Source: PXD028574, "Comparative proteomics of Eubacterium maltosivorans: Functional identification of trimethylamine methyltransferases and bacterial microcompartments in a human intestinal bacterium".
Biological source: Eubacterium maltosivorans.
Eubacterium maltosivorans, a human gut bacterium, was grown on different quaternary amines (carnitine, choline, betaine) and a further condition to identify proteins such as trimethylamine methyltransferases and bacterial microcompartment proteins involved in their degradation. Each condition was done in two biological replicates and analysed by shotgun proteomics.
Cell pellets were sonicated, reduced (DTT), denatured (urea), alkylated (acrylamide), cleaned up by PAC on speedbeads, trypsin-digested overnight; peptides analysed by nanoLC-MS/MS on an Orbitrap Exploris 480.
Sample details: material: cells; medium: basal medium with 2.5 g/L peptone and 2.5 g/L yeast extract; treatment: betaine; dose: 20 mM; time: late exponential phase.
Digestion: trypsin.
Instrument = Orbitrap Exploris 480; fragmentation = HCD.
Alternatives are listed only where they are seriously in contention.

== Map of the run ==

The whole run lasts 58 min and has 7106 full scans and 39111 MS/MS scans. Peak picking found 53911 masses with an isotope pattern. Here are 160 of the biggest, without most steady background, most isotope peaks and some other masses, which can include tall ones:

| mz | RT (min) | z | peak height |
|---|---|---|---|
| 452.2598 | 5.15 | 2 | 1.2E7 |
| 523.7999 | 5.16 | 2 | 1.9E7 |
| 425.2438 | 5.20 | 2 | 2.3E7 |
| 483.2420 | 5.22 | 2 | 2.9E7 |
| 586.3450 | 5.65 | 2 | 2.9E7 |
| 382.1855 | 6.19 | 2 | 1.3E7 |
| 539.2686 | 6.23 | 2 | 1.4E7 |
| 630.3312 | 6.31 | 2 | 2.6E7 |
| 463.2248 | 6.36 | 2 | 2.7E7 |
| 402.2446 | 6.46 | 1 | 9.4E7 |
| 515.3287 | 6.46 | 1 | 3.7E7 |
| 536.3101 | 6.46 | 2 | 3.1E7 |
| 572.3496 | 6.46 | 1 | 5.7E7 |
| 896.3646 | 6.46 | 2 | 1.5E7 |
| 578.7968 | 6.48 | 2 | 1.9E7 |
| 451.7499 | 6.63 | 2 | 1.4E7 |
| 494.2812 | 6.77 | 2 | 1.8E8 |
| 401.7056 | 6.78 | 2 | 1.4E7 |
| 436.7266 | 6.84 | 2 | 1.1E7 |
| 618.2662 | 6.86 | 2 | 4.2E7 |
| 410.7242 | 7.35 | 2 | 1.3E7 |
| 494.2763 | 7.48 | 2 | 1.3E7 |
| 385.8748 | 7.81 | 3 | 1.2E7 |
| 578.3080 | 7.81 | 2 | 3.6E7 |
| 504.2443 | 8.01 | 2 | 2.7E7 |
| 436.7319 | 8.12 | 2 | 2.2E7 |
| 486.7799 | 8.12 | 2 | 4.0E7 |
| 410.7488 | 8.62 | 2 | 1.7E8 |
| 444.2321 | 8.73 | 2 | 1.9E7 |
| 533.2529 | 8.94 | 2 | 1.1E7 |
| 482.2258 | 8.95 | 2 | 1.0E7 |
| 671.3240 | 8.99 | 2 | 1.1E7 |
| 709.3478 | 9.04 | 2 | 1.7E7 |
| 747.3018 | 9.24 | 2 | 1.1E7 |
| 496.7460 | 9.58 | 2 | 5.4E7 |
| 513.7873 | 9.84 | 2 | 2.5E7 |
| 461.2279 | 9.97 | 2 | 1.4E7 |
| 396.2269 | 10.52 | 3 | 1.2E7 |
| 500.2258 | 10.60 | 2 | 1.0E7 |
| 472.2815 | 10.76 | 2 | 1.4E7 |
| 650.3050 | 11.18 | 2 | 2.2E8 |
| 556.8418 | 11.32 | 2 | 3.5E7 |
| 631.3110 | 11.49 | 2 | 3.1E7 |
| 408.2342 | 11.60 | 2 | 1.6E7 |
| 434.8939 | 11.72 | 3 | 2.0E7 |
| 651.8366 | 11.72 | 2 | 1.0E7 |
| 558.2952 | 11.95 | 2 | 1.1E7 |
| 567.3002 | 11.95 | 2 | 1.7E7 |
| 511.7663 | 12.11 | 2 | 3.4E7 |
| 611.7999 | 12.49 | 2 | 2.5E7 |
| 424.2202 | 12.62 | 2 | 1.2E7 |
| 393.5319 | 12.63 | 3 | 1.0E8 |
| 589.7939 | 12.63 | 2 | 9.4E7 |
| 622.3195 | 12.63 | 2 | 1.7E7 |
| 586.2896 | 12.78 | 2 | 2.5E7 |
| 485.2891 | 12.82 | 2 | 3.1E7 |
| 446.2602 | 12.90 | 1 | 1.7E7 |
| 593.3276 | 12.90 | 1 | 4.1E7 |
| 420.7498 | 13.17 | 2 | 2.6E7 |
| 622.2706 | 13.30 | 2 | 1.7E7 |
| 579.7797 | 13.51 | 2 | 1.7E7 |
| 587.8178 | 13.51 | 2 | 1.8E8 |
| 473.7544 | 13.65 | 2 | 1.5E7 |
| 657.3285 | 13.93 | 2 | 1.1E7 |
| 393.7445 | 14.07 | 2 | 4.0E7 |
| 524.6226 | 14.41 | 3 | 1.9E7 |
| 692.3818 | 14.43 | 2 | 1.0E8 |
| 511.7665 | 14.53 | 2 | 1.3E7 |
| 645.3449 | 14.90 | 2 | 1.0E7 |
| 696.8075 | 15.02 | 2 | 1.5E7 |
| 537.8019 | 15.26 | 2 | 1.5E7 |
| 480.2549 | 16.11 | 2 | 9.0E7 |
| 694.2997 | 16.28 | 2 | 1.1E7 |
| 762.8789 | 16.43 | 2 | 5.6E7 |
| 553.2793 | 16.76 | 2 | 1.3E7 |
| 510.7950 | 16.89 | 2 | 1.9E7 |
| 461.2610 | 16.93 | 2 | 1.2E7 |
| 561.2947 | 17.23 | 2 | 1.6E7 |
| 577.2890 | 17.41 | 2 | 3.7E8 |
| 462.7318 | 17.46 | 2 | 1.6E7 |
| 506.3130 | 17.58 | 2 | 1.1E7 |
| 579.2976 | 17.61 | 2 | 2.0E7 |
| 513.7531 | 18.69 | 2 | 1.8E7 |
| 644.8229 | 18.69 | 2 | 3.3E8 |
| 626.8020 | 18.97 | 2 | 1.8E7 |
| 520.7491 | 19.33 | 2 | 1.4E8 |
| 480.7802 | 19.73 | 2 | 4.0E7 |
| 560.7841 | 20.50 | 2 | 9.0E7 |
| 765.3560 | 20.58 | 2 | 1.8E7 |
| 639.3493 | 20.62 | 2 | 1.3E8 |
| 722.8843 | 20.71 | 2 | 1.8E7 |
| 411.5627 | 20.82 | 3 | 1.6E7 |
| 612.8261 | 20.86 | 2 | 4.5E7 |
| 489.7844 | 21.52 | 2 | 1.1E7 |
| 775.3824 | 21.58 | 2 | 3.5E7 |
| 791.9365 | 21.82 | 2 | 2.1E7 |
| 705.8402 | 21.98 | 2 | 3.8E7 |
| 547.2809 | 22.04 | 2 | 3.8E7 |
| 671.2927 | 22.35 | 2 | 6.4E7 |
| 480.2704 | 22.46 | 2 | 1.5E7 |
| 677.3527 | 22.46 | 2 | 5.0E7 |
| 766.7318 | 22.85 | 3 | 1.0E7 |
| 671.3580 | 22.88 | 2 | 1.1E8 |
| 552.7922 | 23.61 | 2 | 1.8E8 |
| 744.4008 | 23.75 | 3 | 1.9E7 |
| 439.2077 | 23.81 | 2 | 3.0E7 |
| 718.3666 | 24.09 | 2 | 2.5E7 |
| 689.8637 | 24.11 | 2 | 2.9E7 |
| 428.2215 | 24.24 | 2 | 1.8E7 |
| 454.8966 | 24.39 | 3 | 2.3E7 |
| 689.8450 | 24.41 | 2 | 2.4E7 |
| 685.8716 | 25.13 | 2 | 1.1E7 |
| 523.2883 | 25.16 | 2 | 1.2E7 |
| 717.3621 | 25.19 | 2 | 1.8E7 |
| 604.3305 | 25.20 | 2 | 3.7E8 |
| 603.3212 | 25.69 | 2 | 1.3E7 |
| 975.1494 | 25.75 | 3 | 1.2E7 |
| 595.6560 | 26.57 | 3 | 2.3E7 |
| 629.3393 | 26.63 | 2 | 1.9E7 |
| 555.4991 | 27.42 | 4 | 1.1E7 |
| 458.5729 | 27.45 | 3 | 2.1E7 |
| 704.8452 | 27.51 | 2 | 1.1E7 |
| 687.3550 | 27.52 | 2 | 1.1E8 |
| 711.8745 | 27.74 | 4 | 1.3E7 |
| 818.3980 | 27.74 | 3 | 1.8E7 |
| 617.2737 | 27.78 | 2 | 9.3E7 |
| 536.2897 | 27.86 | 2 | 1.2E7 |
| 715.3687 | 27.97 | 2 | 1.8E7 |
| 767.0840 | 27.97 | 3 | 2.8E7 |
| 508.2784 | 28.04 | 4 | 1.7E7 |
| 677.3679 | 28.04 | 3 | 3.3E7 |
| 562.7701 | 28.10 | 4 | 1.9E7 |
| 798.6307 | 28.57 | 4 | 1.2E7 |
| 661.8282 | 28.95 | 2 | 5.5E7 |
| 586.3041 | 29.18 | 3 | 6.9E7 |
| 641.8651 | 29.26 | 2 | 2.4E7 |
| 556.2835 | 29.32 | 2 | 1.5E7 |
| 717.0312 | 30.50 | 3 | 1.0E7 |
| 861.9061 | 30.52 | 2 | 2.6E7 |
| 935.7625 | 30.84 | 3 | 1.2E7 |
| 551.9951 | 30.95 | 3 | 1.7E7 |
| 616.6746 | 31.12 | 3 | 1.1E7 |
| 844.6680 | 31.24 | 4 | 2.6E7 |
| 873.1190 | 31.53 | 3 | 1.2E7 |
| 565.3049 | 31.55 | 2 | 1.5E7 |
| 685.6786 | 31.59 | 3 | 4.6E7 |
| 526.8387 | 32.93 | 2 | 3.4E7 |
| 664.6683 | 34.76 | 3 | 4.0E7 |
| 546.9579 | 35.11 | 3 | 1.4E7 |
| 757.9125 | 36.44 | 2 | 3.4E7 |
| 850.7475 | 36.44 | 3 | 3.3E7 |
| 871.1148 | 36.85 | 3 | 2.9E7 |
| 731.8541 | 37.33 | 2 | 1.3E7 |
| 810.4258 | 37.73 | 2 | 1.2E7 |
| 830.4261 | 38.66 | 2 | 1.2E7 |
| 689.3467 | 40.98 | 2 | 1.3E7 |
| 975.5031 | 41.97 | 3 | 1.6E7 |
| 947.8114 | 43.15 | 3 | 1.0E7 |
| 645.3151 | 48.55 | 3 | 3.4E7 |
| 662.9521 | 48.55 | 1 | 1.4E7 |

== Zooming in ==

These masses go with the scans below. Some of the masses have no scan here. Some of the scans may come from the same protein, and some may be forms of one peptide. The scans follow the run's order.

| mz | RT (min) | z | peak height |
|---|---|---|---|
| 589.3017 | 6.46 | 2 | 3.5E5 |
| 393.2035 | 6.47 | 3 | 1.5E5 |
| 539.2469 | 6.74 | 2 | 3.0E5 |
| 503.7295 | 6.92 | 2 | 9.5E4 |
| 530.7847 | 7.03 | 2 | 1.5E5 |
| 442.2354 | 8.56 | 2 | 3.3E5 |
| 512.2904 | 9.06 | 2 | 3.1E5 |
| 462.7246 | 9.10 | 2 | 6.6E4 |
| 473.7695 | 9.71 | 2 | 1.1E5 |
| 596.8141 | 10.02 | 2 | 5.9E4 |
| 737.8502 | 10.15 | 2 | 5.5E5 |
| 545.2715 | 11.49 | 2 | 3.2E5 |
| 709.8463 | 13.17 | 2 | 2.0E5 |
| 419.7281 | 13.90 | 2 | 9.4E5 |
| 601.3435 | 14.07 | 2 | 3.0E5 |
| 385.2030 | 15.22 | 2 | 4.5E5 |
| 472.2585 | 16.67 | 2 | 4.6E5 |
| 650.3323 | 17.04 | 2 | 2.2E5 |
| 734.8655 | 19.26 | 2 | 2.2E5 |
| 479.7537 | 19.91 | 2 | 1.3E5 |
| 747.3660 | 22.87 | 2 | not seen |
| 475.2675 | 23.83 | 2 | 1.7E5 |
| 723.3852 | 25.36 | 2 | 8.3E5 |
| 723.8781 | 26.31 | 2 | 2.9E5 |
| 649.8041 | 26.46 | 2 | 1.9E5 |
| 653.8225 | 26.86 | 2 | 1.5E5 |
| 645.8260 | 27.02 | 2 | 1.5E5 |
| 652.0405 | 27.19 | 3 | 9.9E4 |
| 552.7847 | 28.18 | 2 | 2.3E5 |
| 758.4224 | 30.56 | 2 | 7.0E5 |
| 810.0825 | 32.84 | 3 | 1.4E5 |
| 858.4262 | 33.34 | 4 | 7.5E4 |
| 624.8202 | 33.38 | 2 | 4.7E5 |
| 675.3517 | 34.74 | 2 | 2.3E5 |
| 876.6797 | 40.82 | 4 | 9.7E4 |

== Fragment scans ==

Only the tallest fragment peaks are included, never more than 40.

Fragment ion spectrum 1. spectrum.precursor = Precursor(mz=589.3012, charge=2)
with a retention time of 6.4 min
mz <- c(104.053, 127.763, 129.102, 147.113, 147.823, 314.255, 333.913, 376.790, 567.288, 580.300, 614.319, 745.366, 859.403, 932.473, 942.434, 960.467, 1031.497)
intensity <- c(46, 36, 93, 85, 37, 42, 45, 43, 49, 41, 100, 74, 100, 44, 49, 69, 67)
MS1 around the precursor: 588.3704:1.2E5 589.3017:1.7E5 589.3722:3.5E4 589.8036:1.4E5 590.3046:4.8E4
Labelled peaks:
  147.11 y1
  614.32 b5
  745.37 b6
  859.40 b7
  960.47 b8
  1031.50 b9
  129.10 y1-H2O
  942.43 b8-H2O
  580.30 precursor-H2O 2+
  104.05 imm M
Putative peptide: TRENIMNTAK
Chance of being right: 99%
From: TetR/AcrR family transcriptional regulator (CPZ25_006090, A0A4P9C8E3)

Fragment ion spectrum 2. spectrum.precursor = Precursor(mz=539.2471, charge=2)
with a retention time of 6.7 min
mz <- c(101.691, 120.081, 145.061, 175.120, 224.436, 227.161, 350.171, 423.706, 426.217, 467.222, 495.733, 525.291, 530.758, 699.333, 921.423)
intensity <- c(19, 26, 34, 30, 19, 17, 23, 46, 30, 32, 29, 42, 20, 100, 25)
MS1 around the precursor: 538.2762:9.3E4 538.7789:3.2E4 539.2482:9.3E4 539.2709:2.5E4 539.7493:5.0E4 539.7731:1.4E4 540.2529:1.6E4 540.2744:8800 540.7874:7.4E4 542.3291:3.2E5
Labelled peaks:
  175.12 y1
  426.22 y3
  525.29 y4
  699.33 y5
  350.17 y5 2+
  423.71 y6 2+
  467.22 y7 2+
  495.73 y8 2+
  145.06 b2
  120.08 imm F
Putative peptide: SGSFC[+71.0371]VNHR
Chance of being right: 90%
From: Small ribosomal subunit protein uS2 (rpsB, A0A2A5TA28)

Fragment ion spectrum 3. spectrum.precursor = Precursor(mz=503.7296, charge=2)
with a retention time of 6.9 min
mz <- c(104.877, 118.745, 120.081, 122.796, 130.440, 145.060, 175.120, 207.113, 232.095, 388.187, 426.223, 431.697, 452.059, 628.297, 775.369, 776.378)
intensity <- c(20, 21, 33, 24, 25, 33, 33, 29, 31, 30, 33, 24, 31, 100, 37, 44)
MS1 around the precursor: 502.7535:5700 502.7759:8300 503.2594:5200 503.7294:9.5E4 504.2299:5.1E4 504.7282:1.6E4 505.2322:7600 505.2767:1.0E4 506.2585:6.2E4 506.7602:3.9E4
Compared with scan 2, the neutral mass is about 71.04 Da lighter. Recurring here: that scan's b2, y1 and y3. Moved by the same mass, divided by the ion's charge: that scan's y5 to 628.30, y6 2+ to 388.19, y7 2+ to 431.70.
Labelled peaks:
  175.12 y1
  426.22 y3
  628.30 y5
  775.37 y6
  388.19 y6 2+
  431.70 y7 2+
  145.06 b2
  232.10 b3
  120.08 imm F
Putative peptide: SGSFCVNHR
Chance of being right: 99%
From: Small ribosomal subunit protein uS2 (rpsB, A0A2A5TA28)

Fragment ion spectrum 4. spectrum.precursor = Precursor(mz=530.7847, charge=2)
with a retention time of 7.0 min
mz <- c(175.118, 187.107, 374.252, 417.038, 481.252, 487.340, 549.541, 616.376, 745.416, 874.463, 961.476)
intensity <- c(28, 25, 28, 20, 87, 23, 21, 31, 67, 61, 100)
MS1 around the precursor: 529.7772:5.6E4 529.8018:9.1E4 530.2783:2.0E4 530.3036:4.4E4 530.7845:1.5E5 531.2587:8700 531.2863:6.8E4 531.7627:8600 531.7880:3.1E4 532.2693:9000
Labelled peaks:
  175.12 y1
  374.25 y3
  487.34 y4
  616.38 y5
  745.42 y6
  874.46 y7
  961.48 y8
  481.25 y8 2+
  187.11 b2
Putative peptide: VSEEELAKR
Chance of being right: 99%
From: Dihydroxy-acid dehydratase (ilvD, A0A4P9C8D8)

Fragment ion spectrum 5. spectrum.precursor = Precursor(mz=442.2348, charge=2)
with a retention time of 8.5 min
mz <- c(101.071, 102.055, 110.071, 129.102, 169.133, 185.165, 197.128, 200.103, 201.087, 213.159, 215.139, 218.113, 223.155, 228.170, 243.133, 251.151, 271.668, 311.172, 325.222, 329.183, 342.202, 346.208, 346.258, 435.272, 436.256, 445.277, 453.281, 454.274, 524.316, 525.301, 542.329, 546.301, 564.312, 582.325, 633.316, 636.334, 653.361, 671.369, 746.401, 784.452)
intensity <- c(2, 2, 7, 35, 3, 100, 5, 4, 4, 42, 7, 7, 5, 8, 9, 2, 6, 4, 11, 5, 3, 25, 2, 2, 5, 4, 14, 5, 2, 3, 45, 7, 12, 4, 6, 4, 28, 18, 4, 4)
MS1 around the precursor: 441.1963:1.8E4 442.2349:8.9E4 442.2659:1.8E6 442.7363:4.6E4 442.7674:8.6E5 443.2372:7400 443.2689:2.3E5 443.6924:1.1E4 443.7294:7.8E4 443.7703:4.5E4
Labelled peaks:
  633.32 y5
  746.40 y6
  251.15 b2
  223.16 a2
  102.06 imm E
  110.07 imm H
Putative peptide: HLTDELR
Chance of being right: 80%
Alternatives: something unlisted (20%)
From: LacI family transcriptional regulator (CPZ25_001705, A0A4V1GLK2), if the peptide is right

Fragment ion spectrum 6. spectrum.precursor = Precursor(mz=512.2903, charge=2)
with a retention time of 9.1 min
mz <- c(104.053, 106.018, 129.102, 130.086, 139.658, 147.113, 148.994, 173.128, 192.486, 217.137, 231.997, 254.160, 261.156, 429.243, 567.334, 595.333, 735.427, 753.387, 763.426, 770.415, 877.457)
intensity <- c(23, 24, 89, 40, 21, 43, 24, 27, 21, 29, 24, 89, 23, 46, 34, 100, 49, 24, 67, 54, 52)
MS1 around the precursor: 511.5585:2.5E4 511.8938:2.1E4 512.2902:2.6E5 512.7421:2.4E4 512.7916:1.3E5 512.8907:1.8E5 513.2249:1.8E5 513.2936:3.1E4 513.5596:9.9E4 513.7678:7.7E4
Labelled peaks:
  147.11 y1
  261.16 y2
  429.24 y4
  770.42 y7
  254.16 b2
  595.33 b5
  763.43 b7
  877.46 b8
  129.10 y1-H2O
  130.09 y1-NH3
  753.39 y7-NH3
  567.33 a5
  735.43 a7
Putative peptide: PRPPFPANK
Chance of being right: 99%
From: 4Fe-4S dicluster domain-containing protein (CPZ25_017170, A0A4P9CDH4)

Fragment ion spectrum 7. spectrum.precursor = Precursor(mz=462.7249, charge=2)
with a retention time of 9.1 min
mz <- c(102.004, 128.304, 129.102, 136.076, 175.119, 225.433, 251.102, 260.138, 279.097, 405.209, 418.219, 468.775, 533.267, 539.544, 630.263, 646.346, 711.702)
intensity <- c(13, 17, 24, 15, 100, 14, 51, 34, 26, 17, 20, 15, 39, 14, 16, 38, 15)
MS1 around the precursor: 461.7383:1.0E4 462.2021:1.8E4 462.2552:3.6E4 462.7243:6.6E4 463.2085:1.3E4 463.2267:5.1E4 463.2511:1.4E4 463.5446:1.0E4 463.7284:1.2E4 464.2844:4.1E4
Labelled peaks:
  175.12 y1
  405.21 y3
  533.27 y4
  646.35 y5
  279.10 b2
  251.10 a2
  136.08 imm Y
Putative peptide: DYIQTER
Chance of being right: 99%
From: Aminotransferase (CPZ25_016840, A0A4P9CB96)

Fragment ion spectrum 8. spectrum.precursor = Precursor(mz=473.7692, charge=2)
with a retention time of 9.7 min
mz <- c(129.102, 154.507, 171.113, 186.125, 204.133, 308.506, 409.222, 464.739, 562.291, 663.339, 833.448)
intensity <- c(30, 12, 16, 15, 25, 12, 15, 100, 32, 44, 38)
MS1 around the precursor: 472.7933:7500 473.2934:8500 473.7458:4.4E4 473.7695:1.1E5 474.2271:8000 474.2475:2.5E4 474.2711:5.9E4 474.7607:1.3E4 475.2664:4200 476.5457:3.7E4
Labelled peaks:
  562.29 y5
  663.34 y6
  833.45 y8
  171.11 b2
Putative peptide: IGLTSTAQR
Chance of being right: 99%
From: 2-methylserine hydroxymethyltransferase (mshmt, A0A4P9CBU7)

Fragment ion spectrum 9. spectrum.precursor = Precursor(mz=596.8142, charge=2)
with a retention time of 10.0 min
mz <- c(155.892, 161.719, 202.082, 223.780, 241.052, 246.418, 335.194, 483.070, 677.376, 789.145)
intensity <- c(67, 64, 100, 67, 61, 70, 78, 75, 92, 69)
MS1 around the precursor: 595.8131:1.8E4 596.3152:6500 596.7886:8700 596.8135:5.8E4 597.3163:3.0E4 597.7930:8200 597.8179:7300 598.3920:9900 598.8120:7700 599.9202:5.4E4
Labelled peaks:
  335.19 y3
  677.38 y6
  202.08 b2
Putative peptide: SNSNLQTITSK
Chance of being right: 50%
Alternatives: something unlisted (50%)
From: site-specific DNA-methyltransferase (adenine-specific) (CPZ25_012900, A0A4P9CBR3), if the peptide is right

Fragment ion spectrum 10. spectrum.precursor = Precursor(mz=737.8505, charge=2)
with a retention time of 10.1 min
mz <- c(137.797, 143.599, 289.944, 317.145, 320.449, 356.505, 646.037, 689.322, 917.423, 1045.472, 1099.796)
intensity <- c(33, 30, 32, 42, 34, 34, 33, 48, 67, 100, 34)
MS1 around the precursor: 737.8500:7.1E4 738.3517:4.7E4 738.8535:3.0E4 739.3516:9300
Labelled peaks:
  689.32 y6
  917.42 y9
  1045.47 y11
  317.15 b4
Putative peptide: TTGGLGAGGNPEMGQK
Chance of being right: 90%
From: Cell division protein FtsZ (ftsZ, A0A2A5T9U2)

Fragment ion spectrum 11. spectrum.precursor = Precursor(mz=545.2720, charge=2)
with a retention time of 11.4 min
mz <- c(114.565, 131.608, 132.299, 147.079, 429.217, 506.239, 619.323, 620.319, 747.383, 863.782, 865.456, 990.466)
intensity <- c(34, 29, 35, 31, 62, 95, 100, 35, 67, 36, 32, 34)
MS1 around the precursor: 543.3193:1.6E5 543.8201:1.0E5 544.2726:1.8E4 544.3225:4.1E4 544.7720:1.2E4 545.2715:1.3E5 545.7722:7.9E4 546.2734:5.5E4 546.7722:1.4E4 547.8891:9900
Labelled peaks:
  506.24 y4
  619.32 y5
  747.38 y6
  990.47 y8
  429.22 y7-H2O 2+
Putative peptide: VDQQLMAER
Chance of being right: 99%
From: Electron transport complex protein RnfC (CPZ25_010660, A0A4P9C8F2)

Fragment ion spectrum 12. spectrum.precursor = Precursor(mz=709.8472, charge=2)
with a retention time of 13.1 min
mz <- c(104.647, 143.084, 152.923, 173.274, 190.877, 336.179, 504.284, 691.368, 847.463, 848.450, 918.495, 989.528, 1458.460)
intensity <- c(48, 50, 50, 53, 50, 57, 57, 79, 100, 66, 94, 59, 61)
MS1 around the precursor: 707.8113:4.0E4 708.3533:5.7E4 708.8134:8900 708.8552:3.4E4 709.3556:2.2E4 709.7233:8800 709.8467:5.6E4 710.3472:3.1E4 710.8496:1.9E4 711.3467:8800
Labelled peaks:
  691.37 y6
  847.46 y8
  918.50 y9
  989.53 y10
Putative peptide: ENADAAGVSNLTTR
Chance of being right: 90%
From: Class I SAM-dependent methyltransferase (CPZ25_010120, A0A4V1GM11)

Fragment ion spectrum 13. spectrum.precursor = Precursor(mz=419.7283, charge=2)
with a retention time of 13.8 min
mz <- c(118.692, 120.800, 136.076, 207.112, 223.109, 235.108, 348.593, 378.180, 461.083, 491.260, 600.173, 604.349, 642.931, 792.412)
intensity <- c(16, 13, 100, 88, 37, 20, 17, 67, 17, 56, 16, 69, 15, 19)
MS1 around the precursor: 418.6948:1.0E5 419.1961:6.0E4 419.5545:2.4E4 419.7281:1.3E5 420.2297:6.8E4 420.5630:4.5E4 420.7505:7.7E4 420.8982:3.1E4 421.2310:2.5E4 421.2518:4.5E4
Labelled peaks:
  378.18 y3
  491.26 y4
  604.35 y5
  235.11 b2
  207.11 a2
  136.08 imm Y
Putative peptide: AYILC[+71.0371]GK
Chance of being right: 75%
Alternatives: something unlisted (25%)
From: FAD/NAD(P)-binding oxidoreductase (CPZ25_007855, A0A4P9C7A4), if the peptide is right

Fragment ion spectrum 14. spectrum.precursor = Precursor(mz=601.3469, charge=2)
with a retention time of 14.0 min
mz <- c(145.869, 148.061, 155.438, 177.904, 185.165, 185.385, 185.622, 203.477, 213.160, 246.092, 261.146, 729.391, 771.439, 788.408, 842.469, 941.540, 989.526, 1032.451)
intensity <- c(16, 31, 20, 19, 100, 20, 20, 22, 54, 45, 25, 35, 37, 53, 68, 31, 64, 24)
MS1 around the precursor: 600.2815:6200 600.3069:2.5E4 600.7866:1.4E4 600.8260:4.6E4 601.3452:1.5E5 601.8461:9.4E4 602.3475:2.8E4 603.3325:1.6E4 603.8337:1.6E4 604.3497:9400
Labelled peaks:
  148.06 y1
  261.15 y2
  989.53 y10
  213.16 b2
  941.54 b10
  185.17 a2
Putative peptide: LVSSANKGAILE
Chance of being right: 90%
From: Dihydroxy-acid dehydratase (ilvD, A0A4P9C8D8)

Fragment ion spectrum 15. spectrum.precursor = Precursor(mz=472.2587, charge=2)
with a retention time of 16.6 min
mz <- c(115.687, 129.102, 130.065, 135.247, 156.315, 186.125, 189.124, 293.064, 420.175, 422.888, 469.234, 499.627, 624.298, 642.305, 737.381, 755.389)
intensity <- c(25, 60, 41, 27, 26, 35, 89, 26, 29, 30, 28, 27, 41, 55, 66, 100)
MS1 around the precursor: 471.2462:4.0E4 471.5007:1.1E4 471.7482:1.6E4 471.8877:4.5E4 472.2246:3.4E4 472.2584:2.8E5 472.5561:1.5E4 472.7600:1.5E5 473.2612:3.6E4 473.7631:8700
Labelled peaks:
  189.12 y2
  186.13 b2
  642.31 b6
  755.39 b7
  624.30 b6-H2O
  737.38 b7-H2O
Putative peptide: GKTPEEILG
Chance of being right: 90%
From: Small ribosomal subunit protein uS5 (rpsE, A0A4P9CAI4)

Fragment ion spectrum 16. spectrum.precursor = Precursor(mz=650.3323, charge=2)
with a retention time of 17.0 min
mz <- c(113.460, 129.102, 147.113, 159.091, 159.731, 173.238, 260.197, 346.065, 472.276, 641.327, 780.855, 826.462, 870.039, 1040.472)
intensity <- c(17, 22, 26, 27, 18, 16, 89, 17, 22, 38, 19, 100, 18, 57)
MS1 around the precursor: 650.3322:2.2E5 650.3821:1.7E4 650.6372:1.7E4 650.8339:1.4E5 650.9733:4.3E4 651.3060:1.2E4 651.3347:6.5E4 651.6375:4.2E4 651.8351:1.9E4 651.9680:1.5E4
Labelled peaks:
  147.11 y1
  260.20 y2
  472.28 y4
  826.46 y7
  1040.47 b9
  129.10 y1-H2O
  641.33 precursor-H2O 2+
  159.09 imm W
Putative peptide: EGWTPKEPDIK
Chance of being right: 90%
From: Dihydroxy-acid dehydratase (ilvD, A0A4P9C8D8)

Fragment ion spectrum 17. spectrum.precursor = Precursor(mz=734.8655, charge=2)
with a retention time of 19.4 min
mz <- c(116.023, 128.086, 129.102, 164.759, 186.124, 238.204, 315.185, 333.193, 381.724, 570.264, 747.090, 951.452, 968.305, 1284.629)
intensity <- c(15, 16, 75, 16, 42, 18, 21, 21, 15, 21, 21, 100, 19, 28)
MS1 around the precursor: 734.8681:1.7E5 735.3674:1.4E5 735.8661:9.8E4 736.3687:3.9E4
Labelled peaks:
  570.26 y4
  951.45 y8
  186.12 b2
  333.19 b3
  129.10 y1-H2O
  315.19 b3-H2O
Putative peptide: GKFNAPGNIMYEK
Chance of being right: 90%
From: FAD/NAD(P)-binding oxidoreductase (CPZ25_007855, A0A4P9C7A4)

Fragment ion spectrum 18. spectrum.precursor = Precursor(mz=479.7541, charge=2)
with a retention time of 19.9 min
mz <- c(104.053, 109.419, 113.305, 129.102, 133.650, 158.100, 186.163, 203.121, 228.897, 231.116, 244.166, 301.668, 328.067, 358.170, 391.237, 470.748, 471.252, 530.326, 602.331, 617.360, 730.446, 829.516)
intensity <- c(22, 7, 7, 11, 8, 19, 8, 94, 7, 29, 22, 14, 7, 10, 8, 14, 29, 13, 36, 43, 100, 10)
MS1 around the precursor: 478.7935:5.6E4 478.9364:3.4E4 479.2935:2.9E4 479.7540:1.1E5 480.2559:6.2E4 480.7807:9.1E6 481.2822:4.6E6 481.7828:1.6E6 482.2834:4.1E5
Labelled peaks:
  244.17 y2
  391.24 y3
  602.33 y5
  301.67 y5 2+
  129.10 y1-H2O
  470.75 precursor-H2O 2+
Putative peptide: QDLPNFPK
Chance of being right: 90%
From: Electron transport complex protein RnfC (CPZ25_010660, A0A4P9C8F2)

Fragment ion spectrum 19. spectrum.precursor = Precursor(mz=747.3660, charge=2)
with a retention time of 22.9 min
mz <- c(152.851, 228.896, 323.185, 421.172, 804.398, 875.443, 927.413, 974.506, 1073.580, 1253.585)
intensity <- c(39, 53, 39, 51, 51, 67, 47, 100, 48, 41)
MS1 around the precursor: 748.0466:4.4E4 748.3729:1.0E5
Labelled peaks:
  875.44 y8
  974.51 y9
  1073.58 y10
  421.17 b4
  804.40 b8
Putative peptide: SFDAVVANPPYSAR
Chance of being right: 85%
Alternatives: something unlisted (15%)
From: site-specific DNA-methyltransferase (adenine-specific) (CPZ25_012900, A0A4P9CBR3)

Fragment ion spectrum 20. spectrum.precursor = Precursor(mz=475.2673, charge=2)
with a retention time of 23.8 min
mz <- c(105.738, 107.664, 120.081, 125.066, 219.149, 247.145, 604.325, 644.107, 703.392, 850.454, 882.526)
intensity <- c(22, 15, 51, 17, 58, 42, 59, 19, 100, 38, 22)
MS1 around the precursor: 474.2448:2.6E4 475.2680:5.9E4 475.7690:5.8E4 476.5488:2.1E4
Labelled peaks:
  604.33 y5
  703.39 y6
  850.45 y7
  247.15 b2
  219.15 a2
  120.08 imm F
Putative peptide: VFVMNAIR
Chance of being right: 90%
From: Diol dehydratase reactivase subunit alpha (CPZ25_010705, A0A4P9CAF4)

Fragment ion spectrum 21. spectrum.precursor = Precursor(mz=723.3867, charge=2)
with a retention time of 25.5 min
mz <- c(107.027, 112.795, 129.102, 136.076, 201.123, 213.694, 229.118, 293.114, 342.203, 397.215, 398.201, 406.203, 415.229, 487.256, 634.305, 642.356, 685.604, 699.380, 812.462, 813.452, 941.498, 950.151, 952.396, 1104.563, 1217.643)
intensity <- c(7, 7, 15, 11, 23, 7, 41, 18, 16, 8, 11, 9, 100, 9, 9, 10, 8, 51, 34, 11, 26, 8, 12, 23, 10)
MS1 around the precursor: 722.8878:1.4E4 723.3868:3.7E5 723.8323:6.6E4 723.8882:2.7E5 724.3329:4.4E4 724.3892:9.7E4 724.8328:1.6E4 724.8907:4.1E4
Labelled peaks:
  415.23 y4
  642.36 y7
  699.38 y8
  812.46 y9
  941.50 y10
  1104.56 y11
  1217.64 y12
  229.12 b2
  342.20 b3
  634.31 b5
  129.10 y1-H2O
  397.22 y4-H2O
  398.20 y4-NH3
  487.26 b4-H2O
  201.12 a2
  293.11 internal-YE
  136.08 imm Y
Putative peptide: EVIYEIGGGIPNGK
Chance of being right: 99%
From: 4Fe-4S dicluster domain-containing protein (CPZ25_017170, A0A4P9CDH4)

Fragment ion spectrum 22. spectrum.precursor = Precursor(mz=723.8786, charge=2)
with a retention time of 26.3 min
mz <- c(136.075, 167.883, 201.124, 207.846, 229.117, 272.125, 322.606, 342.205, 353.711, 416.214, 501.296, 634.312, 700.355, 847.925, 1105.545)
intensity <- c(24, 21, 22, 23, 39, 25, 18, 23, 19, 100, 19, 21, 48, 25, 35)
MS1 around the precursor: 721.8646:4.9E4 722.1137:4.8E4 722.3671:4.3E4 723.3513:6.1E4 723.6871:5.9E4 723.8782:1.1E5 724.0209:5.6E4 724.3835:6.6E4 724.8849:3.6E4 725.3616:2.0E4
Relative to scan 21, this peptide measures about 0.98 Da heavier. The peaks in common include that scan's b2, b3 and b5. Shifted by that mass: scan 21's y4 to 416.21, y8 to 700.36, y11 to 1105.55.
Labelled peaks:
  416.21 y4
  700.36 y8
  1105.55 y11
  229.12 b2
  342.21 b3
  634.31 b5
  201.12 a2
  136.08 imm Y
Putative peptide: EVIYEIGGGIPN[+0.9840]GK
Chance of being right: 75%
Alternatives: something unlisted (25%)
From: 4Fe-4S dicluster domain-containing protein (CPZ25_017170, A0A4P9CDH4), if the peptide is right

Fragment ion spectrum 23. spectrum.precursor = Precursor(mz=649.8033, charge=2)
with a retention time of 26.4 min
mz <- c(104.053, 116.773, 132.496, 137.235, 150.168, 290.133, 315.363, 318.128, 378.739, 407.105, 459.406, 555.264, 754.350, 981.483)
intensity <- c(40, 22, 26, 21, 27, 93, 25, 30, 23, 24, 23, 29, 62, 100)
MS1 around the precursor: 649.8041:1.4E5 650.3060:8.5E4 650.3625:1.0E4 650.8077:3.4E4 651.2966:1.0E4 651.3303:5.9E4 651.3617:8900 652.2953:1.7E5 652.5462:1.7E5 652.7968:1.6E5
Labelled peaks:
  555.26 y4
  754.35 y6
  981.48 y9
  318.13 b2
  290.13 a2
  104.05 imm M
Putative peptide: MWGAVAQMYNK
Chance of being right: 90%
From: Class I SAM-dependent methyltransferase (CPZ25_010120, A0A4V1GM11)

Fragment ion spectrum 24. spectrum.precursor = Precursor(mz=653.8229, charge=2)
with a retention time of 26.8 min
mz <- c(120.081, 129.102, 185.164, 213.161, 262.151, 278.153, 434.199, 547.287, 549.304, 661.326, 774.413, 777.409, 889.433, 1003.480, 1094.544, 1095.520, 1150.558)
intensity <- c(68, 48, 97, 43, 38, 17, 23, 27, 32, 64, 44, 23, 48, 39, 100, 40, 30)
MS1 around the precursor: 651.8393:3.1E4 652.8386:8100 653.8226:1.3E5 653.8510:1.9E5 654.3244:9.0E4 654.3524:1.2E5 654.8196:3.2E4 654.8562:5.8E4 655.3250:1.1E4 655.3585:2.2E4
Labelled peaks:
  262.15 y2
  434.20 y4
  547.29 y5
  661.33 y6
  774.41 y7
  889.43 y8
  1003.48 y9
  1150.56 y10
  129.10 a2
  120.08 imm F
Putative peptide: GVFNDINLGDSR
Chance of being right: 99%
From: site-specific DNA-methyltransferase (adenine-specific) (CPZ25_012900, A0A4P9CBR3)

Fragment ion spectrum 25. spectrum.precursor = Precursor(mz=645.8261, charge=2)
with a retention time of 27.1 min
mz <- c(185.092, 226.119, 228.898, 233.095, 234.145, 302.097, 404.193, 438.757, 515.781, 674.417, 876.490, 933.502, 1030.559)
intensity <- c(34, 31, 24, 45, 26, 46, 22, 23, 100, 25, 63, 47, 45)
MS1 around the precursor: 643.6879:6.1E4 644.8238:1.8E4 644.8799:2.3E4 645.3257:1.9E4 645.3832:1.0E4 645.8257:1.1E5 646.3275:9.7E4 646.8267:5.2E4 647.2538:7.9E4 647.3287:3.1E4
Labelled peaks:
  234.15 y2
  674.42 y6
  876.49 y8
  933.50 y9
  1030.56 y10
  515.78 y10 2+
  233.10 a2
  226.12 internal-PGA
Putative peptide: EMPGAMIVIDSK
Chance of being right: 90%
From: Small ribosomal subunit protein uS2 (rpsB, A0A2A5TA28)

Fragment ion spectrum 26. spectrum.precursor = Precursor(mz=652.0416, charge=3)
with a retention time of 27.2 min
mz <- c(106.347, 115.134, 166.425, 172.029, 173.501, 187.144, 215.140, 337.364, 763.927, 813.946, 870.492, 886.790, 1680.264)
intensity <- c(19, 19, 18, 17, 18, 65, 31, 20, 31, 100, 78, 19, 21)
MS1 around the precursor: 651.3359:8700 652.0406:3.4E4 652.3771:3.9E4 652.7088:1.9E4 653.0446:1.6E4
Labelled peaks:
  813.95 y15 2+
  870.49 y16 2+
  215.14 b2
  187.14 a2
Putative peptide: TLITNVEIIDATGRRPGK
Chance of being right: 60%
Alternatives: something unlisted (40%)
From: Dihydroorotase (CPZ25_011060, A0A4P9CAL4), if the peptide is right

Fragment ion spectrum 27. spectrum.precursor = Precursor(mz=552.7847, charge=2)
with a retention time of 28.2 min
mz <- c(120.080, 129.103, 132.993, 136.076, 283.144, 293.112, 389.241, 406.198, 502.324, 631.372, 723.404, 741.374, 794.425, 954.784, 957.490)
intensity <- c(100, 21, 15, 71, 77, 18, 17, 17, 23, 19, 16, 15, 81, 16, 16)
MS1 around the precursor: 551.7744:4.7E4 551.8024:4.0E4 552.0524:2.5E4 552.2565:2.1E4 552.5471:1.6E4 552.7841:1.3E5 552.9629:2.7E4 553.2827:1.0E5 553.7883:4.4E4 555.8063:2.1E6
Labelled peaks:
  389.24 y3
  502.32 y4
  631.37 y5
  794.43 y6
  957.49 y7
  129.10 y1-H2O
  283.14 a2
  293.11 internal-YE
  406.20 internal-YEI
  120.08 imm F
  136.08 imm Y
Putative peptide: FYYEILEK
Chance of being right: 99%
From: TetR/AcrR family transcriptional regulator (CPZ25_006090, A0A4P9C8E3)

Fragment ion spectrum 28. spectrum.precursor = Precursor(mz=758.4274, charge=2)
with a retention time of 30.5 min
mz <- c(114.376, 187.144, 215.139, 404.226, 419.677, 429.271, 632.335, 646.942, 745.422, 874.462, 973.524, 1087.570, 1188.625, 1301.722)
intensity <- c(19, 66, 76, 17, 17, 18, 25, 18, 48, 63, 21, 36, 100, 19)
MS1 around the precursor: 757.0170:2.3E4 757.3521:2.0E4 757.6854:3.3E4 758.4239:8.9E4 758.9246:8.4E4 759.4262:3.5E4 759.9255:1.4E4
Labelled peaks:
  404.23 y4
  632.34 y6
  745.42 y7
  874.46 y8
  973.52 y9
  1087.57 y10
  1188.63 y11
  1301.72 y12
  215.14 b2
  429.27 b4
  187.14 a2
Putative peptide: TLITNVEIIDATGR
Chance of being right: 90%
From: Dihydroorotase (CPZ25_011060, A0A4P9CAL4)

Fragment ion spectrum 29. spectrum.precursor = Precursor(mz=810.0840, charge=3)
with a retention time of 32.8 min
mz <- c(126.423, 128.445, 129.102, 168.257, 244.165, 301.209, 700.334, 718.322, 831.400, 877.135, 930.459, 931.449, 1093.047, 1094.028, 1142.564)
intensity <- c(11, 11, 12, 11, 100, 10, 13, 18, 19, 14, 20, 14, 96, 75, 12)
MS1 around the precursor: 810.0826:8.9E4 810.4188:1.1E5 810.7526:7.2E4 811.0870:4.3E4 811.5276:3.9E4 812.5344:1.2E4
Labelled peaks:
  244.17 y2
  718.32 b6
  831.40 b7
  930.46 b8
  1093.05 b19 2+
  129.10 y1-H2O
Putative peptide: ERYPGDLVLVDLDAEERVDPK
Chance of being right: 60%
Alternatives: something unlisted (40%)
From: Dihydroorotase (CPZ25_011060, A0A4P9CAL4), if the peptide is right

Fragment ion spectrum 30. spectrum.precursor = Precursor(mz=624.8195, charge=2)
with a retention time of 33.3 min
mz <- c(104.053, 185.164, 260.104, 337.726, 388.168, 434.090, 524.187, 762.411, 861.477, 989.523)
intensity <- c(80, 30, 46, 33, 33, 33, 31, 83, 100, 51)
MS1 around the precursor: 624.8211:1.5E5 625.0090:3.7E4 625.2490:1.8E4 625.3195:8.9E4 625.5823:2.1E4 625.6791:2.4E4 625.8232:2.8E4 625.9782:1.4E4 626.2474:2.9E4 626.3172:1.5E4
Labelled peaks:
  762.41 y6
  861.48 y7
  989.52 y8
  260.10 b3
  388.17 b4
  104.05 imm M
Putative peptide: AGMQVMELLEK
Chance of being right: 90%
From: Dihydroxy-acid dehydratase (ilvD, A0A4P9C8D8)

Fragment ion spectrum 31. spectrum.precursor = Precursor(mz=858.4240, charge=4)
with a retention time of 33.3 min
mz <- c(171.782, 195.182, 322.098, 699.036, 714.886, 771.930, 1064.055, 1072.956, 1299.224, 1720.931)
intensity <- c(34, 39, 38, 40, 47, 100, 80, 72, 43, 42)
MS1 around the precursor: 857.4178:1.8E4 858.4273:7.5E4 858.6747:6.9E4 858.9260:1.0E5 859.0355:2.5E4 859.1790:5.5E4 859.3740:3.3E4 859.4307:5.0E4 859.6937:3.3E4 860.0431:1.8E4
Labelled peaks:
  714.89 y13 2+
  771.93 y14 2+
  1064.06 y19 2+
Putative peptide: VFESEEAAQEAINNDQINPGDVVVIRYEGPK
Chance of being right: 60%
Alternatives: something unlisted (40%)
From: Dihydroxy-acid dehydratase (ilvD, A0A4P9C8D8), if the peptide is right

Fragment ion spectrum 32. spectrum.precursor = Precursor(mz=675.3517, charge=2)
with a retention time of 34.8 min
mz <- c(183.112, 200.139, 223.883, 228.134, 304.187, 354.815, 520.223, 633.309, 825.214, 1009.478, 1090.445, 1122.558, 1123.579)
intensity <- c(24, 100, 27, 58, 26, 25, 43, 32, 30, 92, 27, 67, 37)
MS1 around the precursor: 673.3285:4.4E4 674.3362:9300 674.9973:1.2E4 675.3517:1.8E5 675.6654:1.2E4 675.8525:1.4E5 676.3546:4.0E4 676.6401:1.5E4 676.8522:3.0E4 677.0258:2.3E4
Labelled peaks:
  520.22 y4
  633.31 y5
  1009.48 y8
  1122.56 y9
  228.13 b2
  200.14 a2
Putative peptide: NLLNYVIDEEK
Chance of being right: 90%
From: 4Fe-4S dicluster domain-containing protein (CPZ25_017170, A0A4P9CDH4)

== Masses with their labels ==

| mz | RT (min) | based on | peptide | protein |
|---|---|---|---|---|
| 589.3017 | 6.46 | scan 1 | TRENIMNTAK | TetR/AcrR family transcriptional regulator (A0A4P9C8E3) |
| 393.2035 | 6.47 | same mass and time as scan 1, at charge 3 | TRENIMNTAK | TetR/AcrR family transcriptional regulator (A0A4P9C8E3) |
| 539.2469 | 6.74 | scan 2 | SGSFC[+71.0371]VNHR | rpsB |
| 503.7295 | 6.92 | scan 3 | SGSFCVNHR | rpsB |
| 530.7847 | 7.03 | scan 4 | VSEEELAKR | ilvD |
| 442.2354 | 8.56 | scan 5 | HLTDELR (uncertain) | LacI family transcriptional regulator (A0A4V1GLK2), if the peptide is right |
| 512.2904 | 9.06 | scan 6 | PRPPFPANK | 4Fe-4S dicluster domain-containing protein (A0A4P9CDH4) |
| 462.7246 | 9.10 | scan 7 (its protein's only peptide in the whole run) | DYIQTER | Aminotransferase (A0A4P9CB96) (rests on one peptide) |
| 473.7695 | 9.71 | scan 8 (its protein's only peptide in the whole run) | IGLTSTAQR | mshmt (rests on one peptide) |
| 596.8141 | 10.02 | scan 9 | SNSNLQTITSK (only a guess) | site-specific DNA-methyltransferase (adenine-specific) (A0A4P9CBR3), if the peptide is right |
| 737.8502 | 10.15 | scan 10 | TTGGLGAGGNPEMGQK | ftsZ |
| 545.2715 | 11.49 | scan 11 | VDQQLMAER | Electron transport complex protein RnfC (A0A4P9C8F2) |
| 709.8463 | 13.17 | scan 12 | ENADAAGVSNLTTR | Class I SAM-dependent methyltransferase (A0A4V1GM11) |
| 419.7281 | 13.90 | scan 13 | AYILC[+71.0371]GK (uncertain) | FAD/NAD(P)-binding oxidoreductase (A0A4P9C7A4), if the peptide is right |
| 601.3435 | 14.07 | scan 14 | LVSSANKGAILE | ilvD |
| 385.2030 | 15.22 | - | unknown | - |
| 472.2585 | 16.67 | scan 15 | GKTPEEILG | rpsE |
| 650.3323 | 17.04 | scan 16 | EGWTPKEPDIK | ilvD |
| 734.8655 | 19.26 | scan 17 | GKFNAPGNIMYEK | FAD/NAD(P)-binding oxidoreductase (A0A4P9C7A4) |
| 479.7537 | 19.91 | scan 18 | QDLPNFPK | Electron transport complex protein RnfC (A0A4P9C8F2) |
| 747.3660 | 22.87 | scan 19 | SFDAVVANPPYSAR | site-specific DNA-methyltransferase (adenine-specific) (A0A4P9CBR3) |
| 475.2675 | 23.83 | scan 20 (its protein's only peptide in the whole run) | VFVMNAIR | Diol dehydratase reactivase subunit alpha (A0A4P9CAF4) (rests on one peptide) |
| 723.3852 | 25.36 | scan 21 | EVIYEIGGGIPNGK | 4Fe-4S dicluster domain-containing protein (A0A4P9CDH4) |
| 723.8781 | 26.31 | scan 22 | EVIYEIGGGIPN[+0.9840]GK (uncertain) | 4Fe-4S dicluster domain-containing protein (A0A4P9CDH4), if the peptide is right |
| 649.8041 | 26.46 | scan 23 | MWGAVAQMYNK | Class I SAM-dependent methyltransferase (A0A4V1GM11) |
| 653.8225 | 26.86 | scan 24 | GVFNDINLGDSR | site-specific DNA-methyltransferase (adenine-specific) (A0A4P9CBR3) |
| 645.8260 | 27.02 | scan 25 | EMPGAMIVIDSK | rpsB |
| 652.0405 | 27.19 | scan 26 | TLITNVEIIDATGRRPGK (uncertain) | Dihydroorotase (A0A4P9CAL4), if the peptide is right |
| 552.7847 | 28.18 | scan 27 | FYYEILEK | TetR/AcrR family transcriptional regulator (A0A4P9C8E3) |
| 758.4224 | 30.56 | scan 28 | TLITNVEIIDATGR | Dihydroorotase (A0A4P9CAL4) |
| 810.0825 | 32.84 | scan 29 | ERYPGDLVLVDLDAEERVDPK (uncertain) | Dihydroorotase (A0A4P9CAL4), if the peptide is right |
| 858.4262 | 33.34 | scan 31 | VFESEEAAQEAINNDQINPGDVVVIRYEGPK (uncertain) | ilvD, if the peptide is right |
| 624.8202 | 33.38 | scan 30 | AGMQVMELLEK | ilvD |
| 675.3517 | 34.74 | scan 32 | NLLNYVIDEEK | 4Fe-4S dicluster domain-containing protein (A0A4P9CDH4) |
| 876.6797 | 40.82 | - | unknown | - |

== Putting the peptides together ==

- Scans 1 and 27: 2 peptides of TetR/AcrR family transcriptional regulator (CPZ25_006090, A0A4P9C8E3). These scans cover residues 12-21 and 108-115 of its 218 residues.
- Scans 2, 3 and 25: 2 peptides of Small ribosomal subunit protein uS2 (rpsB, A0A2A5TA28). These scans cover residues 87-95 and 156-167 of its 259 residues.
- Scans 4, 14, 16 and 30: 4 peptides of Dihydroxy-acid dehydratase (ilvD, A0A4P9C8D8). These scans cover residues 231-241, 511-519, 521-531 and 541-552 of its 552 residues. Scan 31 may belong here too.
- Scans 6, 21 and 32: 3 peptides of 4Fe-4S dicluster domain-containing protein (CPZ25_017170, A0A4P9CDH4). These scans cover residues 305-313, 378-391 and 540-550 of its 599 residues. Scan 22 may belong here too.
- Scans 11 and 18: 2 peptides of Electron transport complex protein RnfC (CPZ25_010660, A0A4P9C8F2). These scans cover residues 48-56 and 93-100 of its 441 residues.
- Scans 12 and 23: 2 peptides of Class I SAM-dependent methyltransferase (CPZ25_010120, A0A4V1GM11). These scans cover residues 31-41 and 101-114 of its 280 residues.
- Scans 19 and 24: 2 peptides of site-specific DNA-methyltransferase (adenine-specific) (CPZ25_012900, A0A4P9CBR3). These scans cover residues 138-149 and 313-326 of its 533 residues. Scan 9 may belong here too.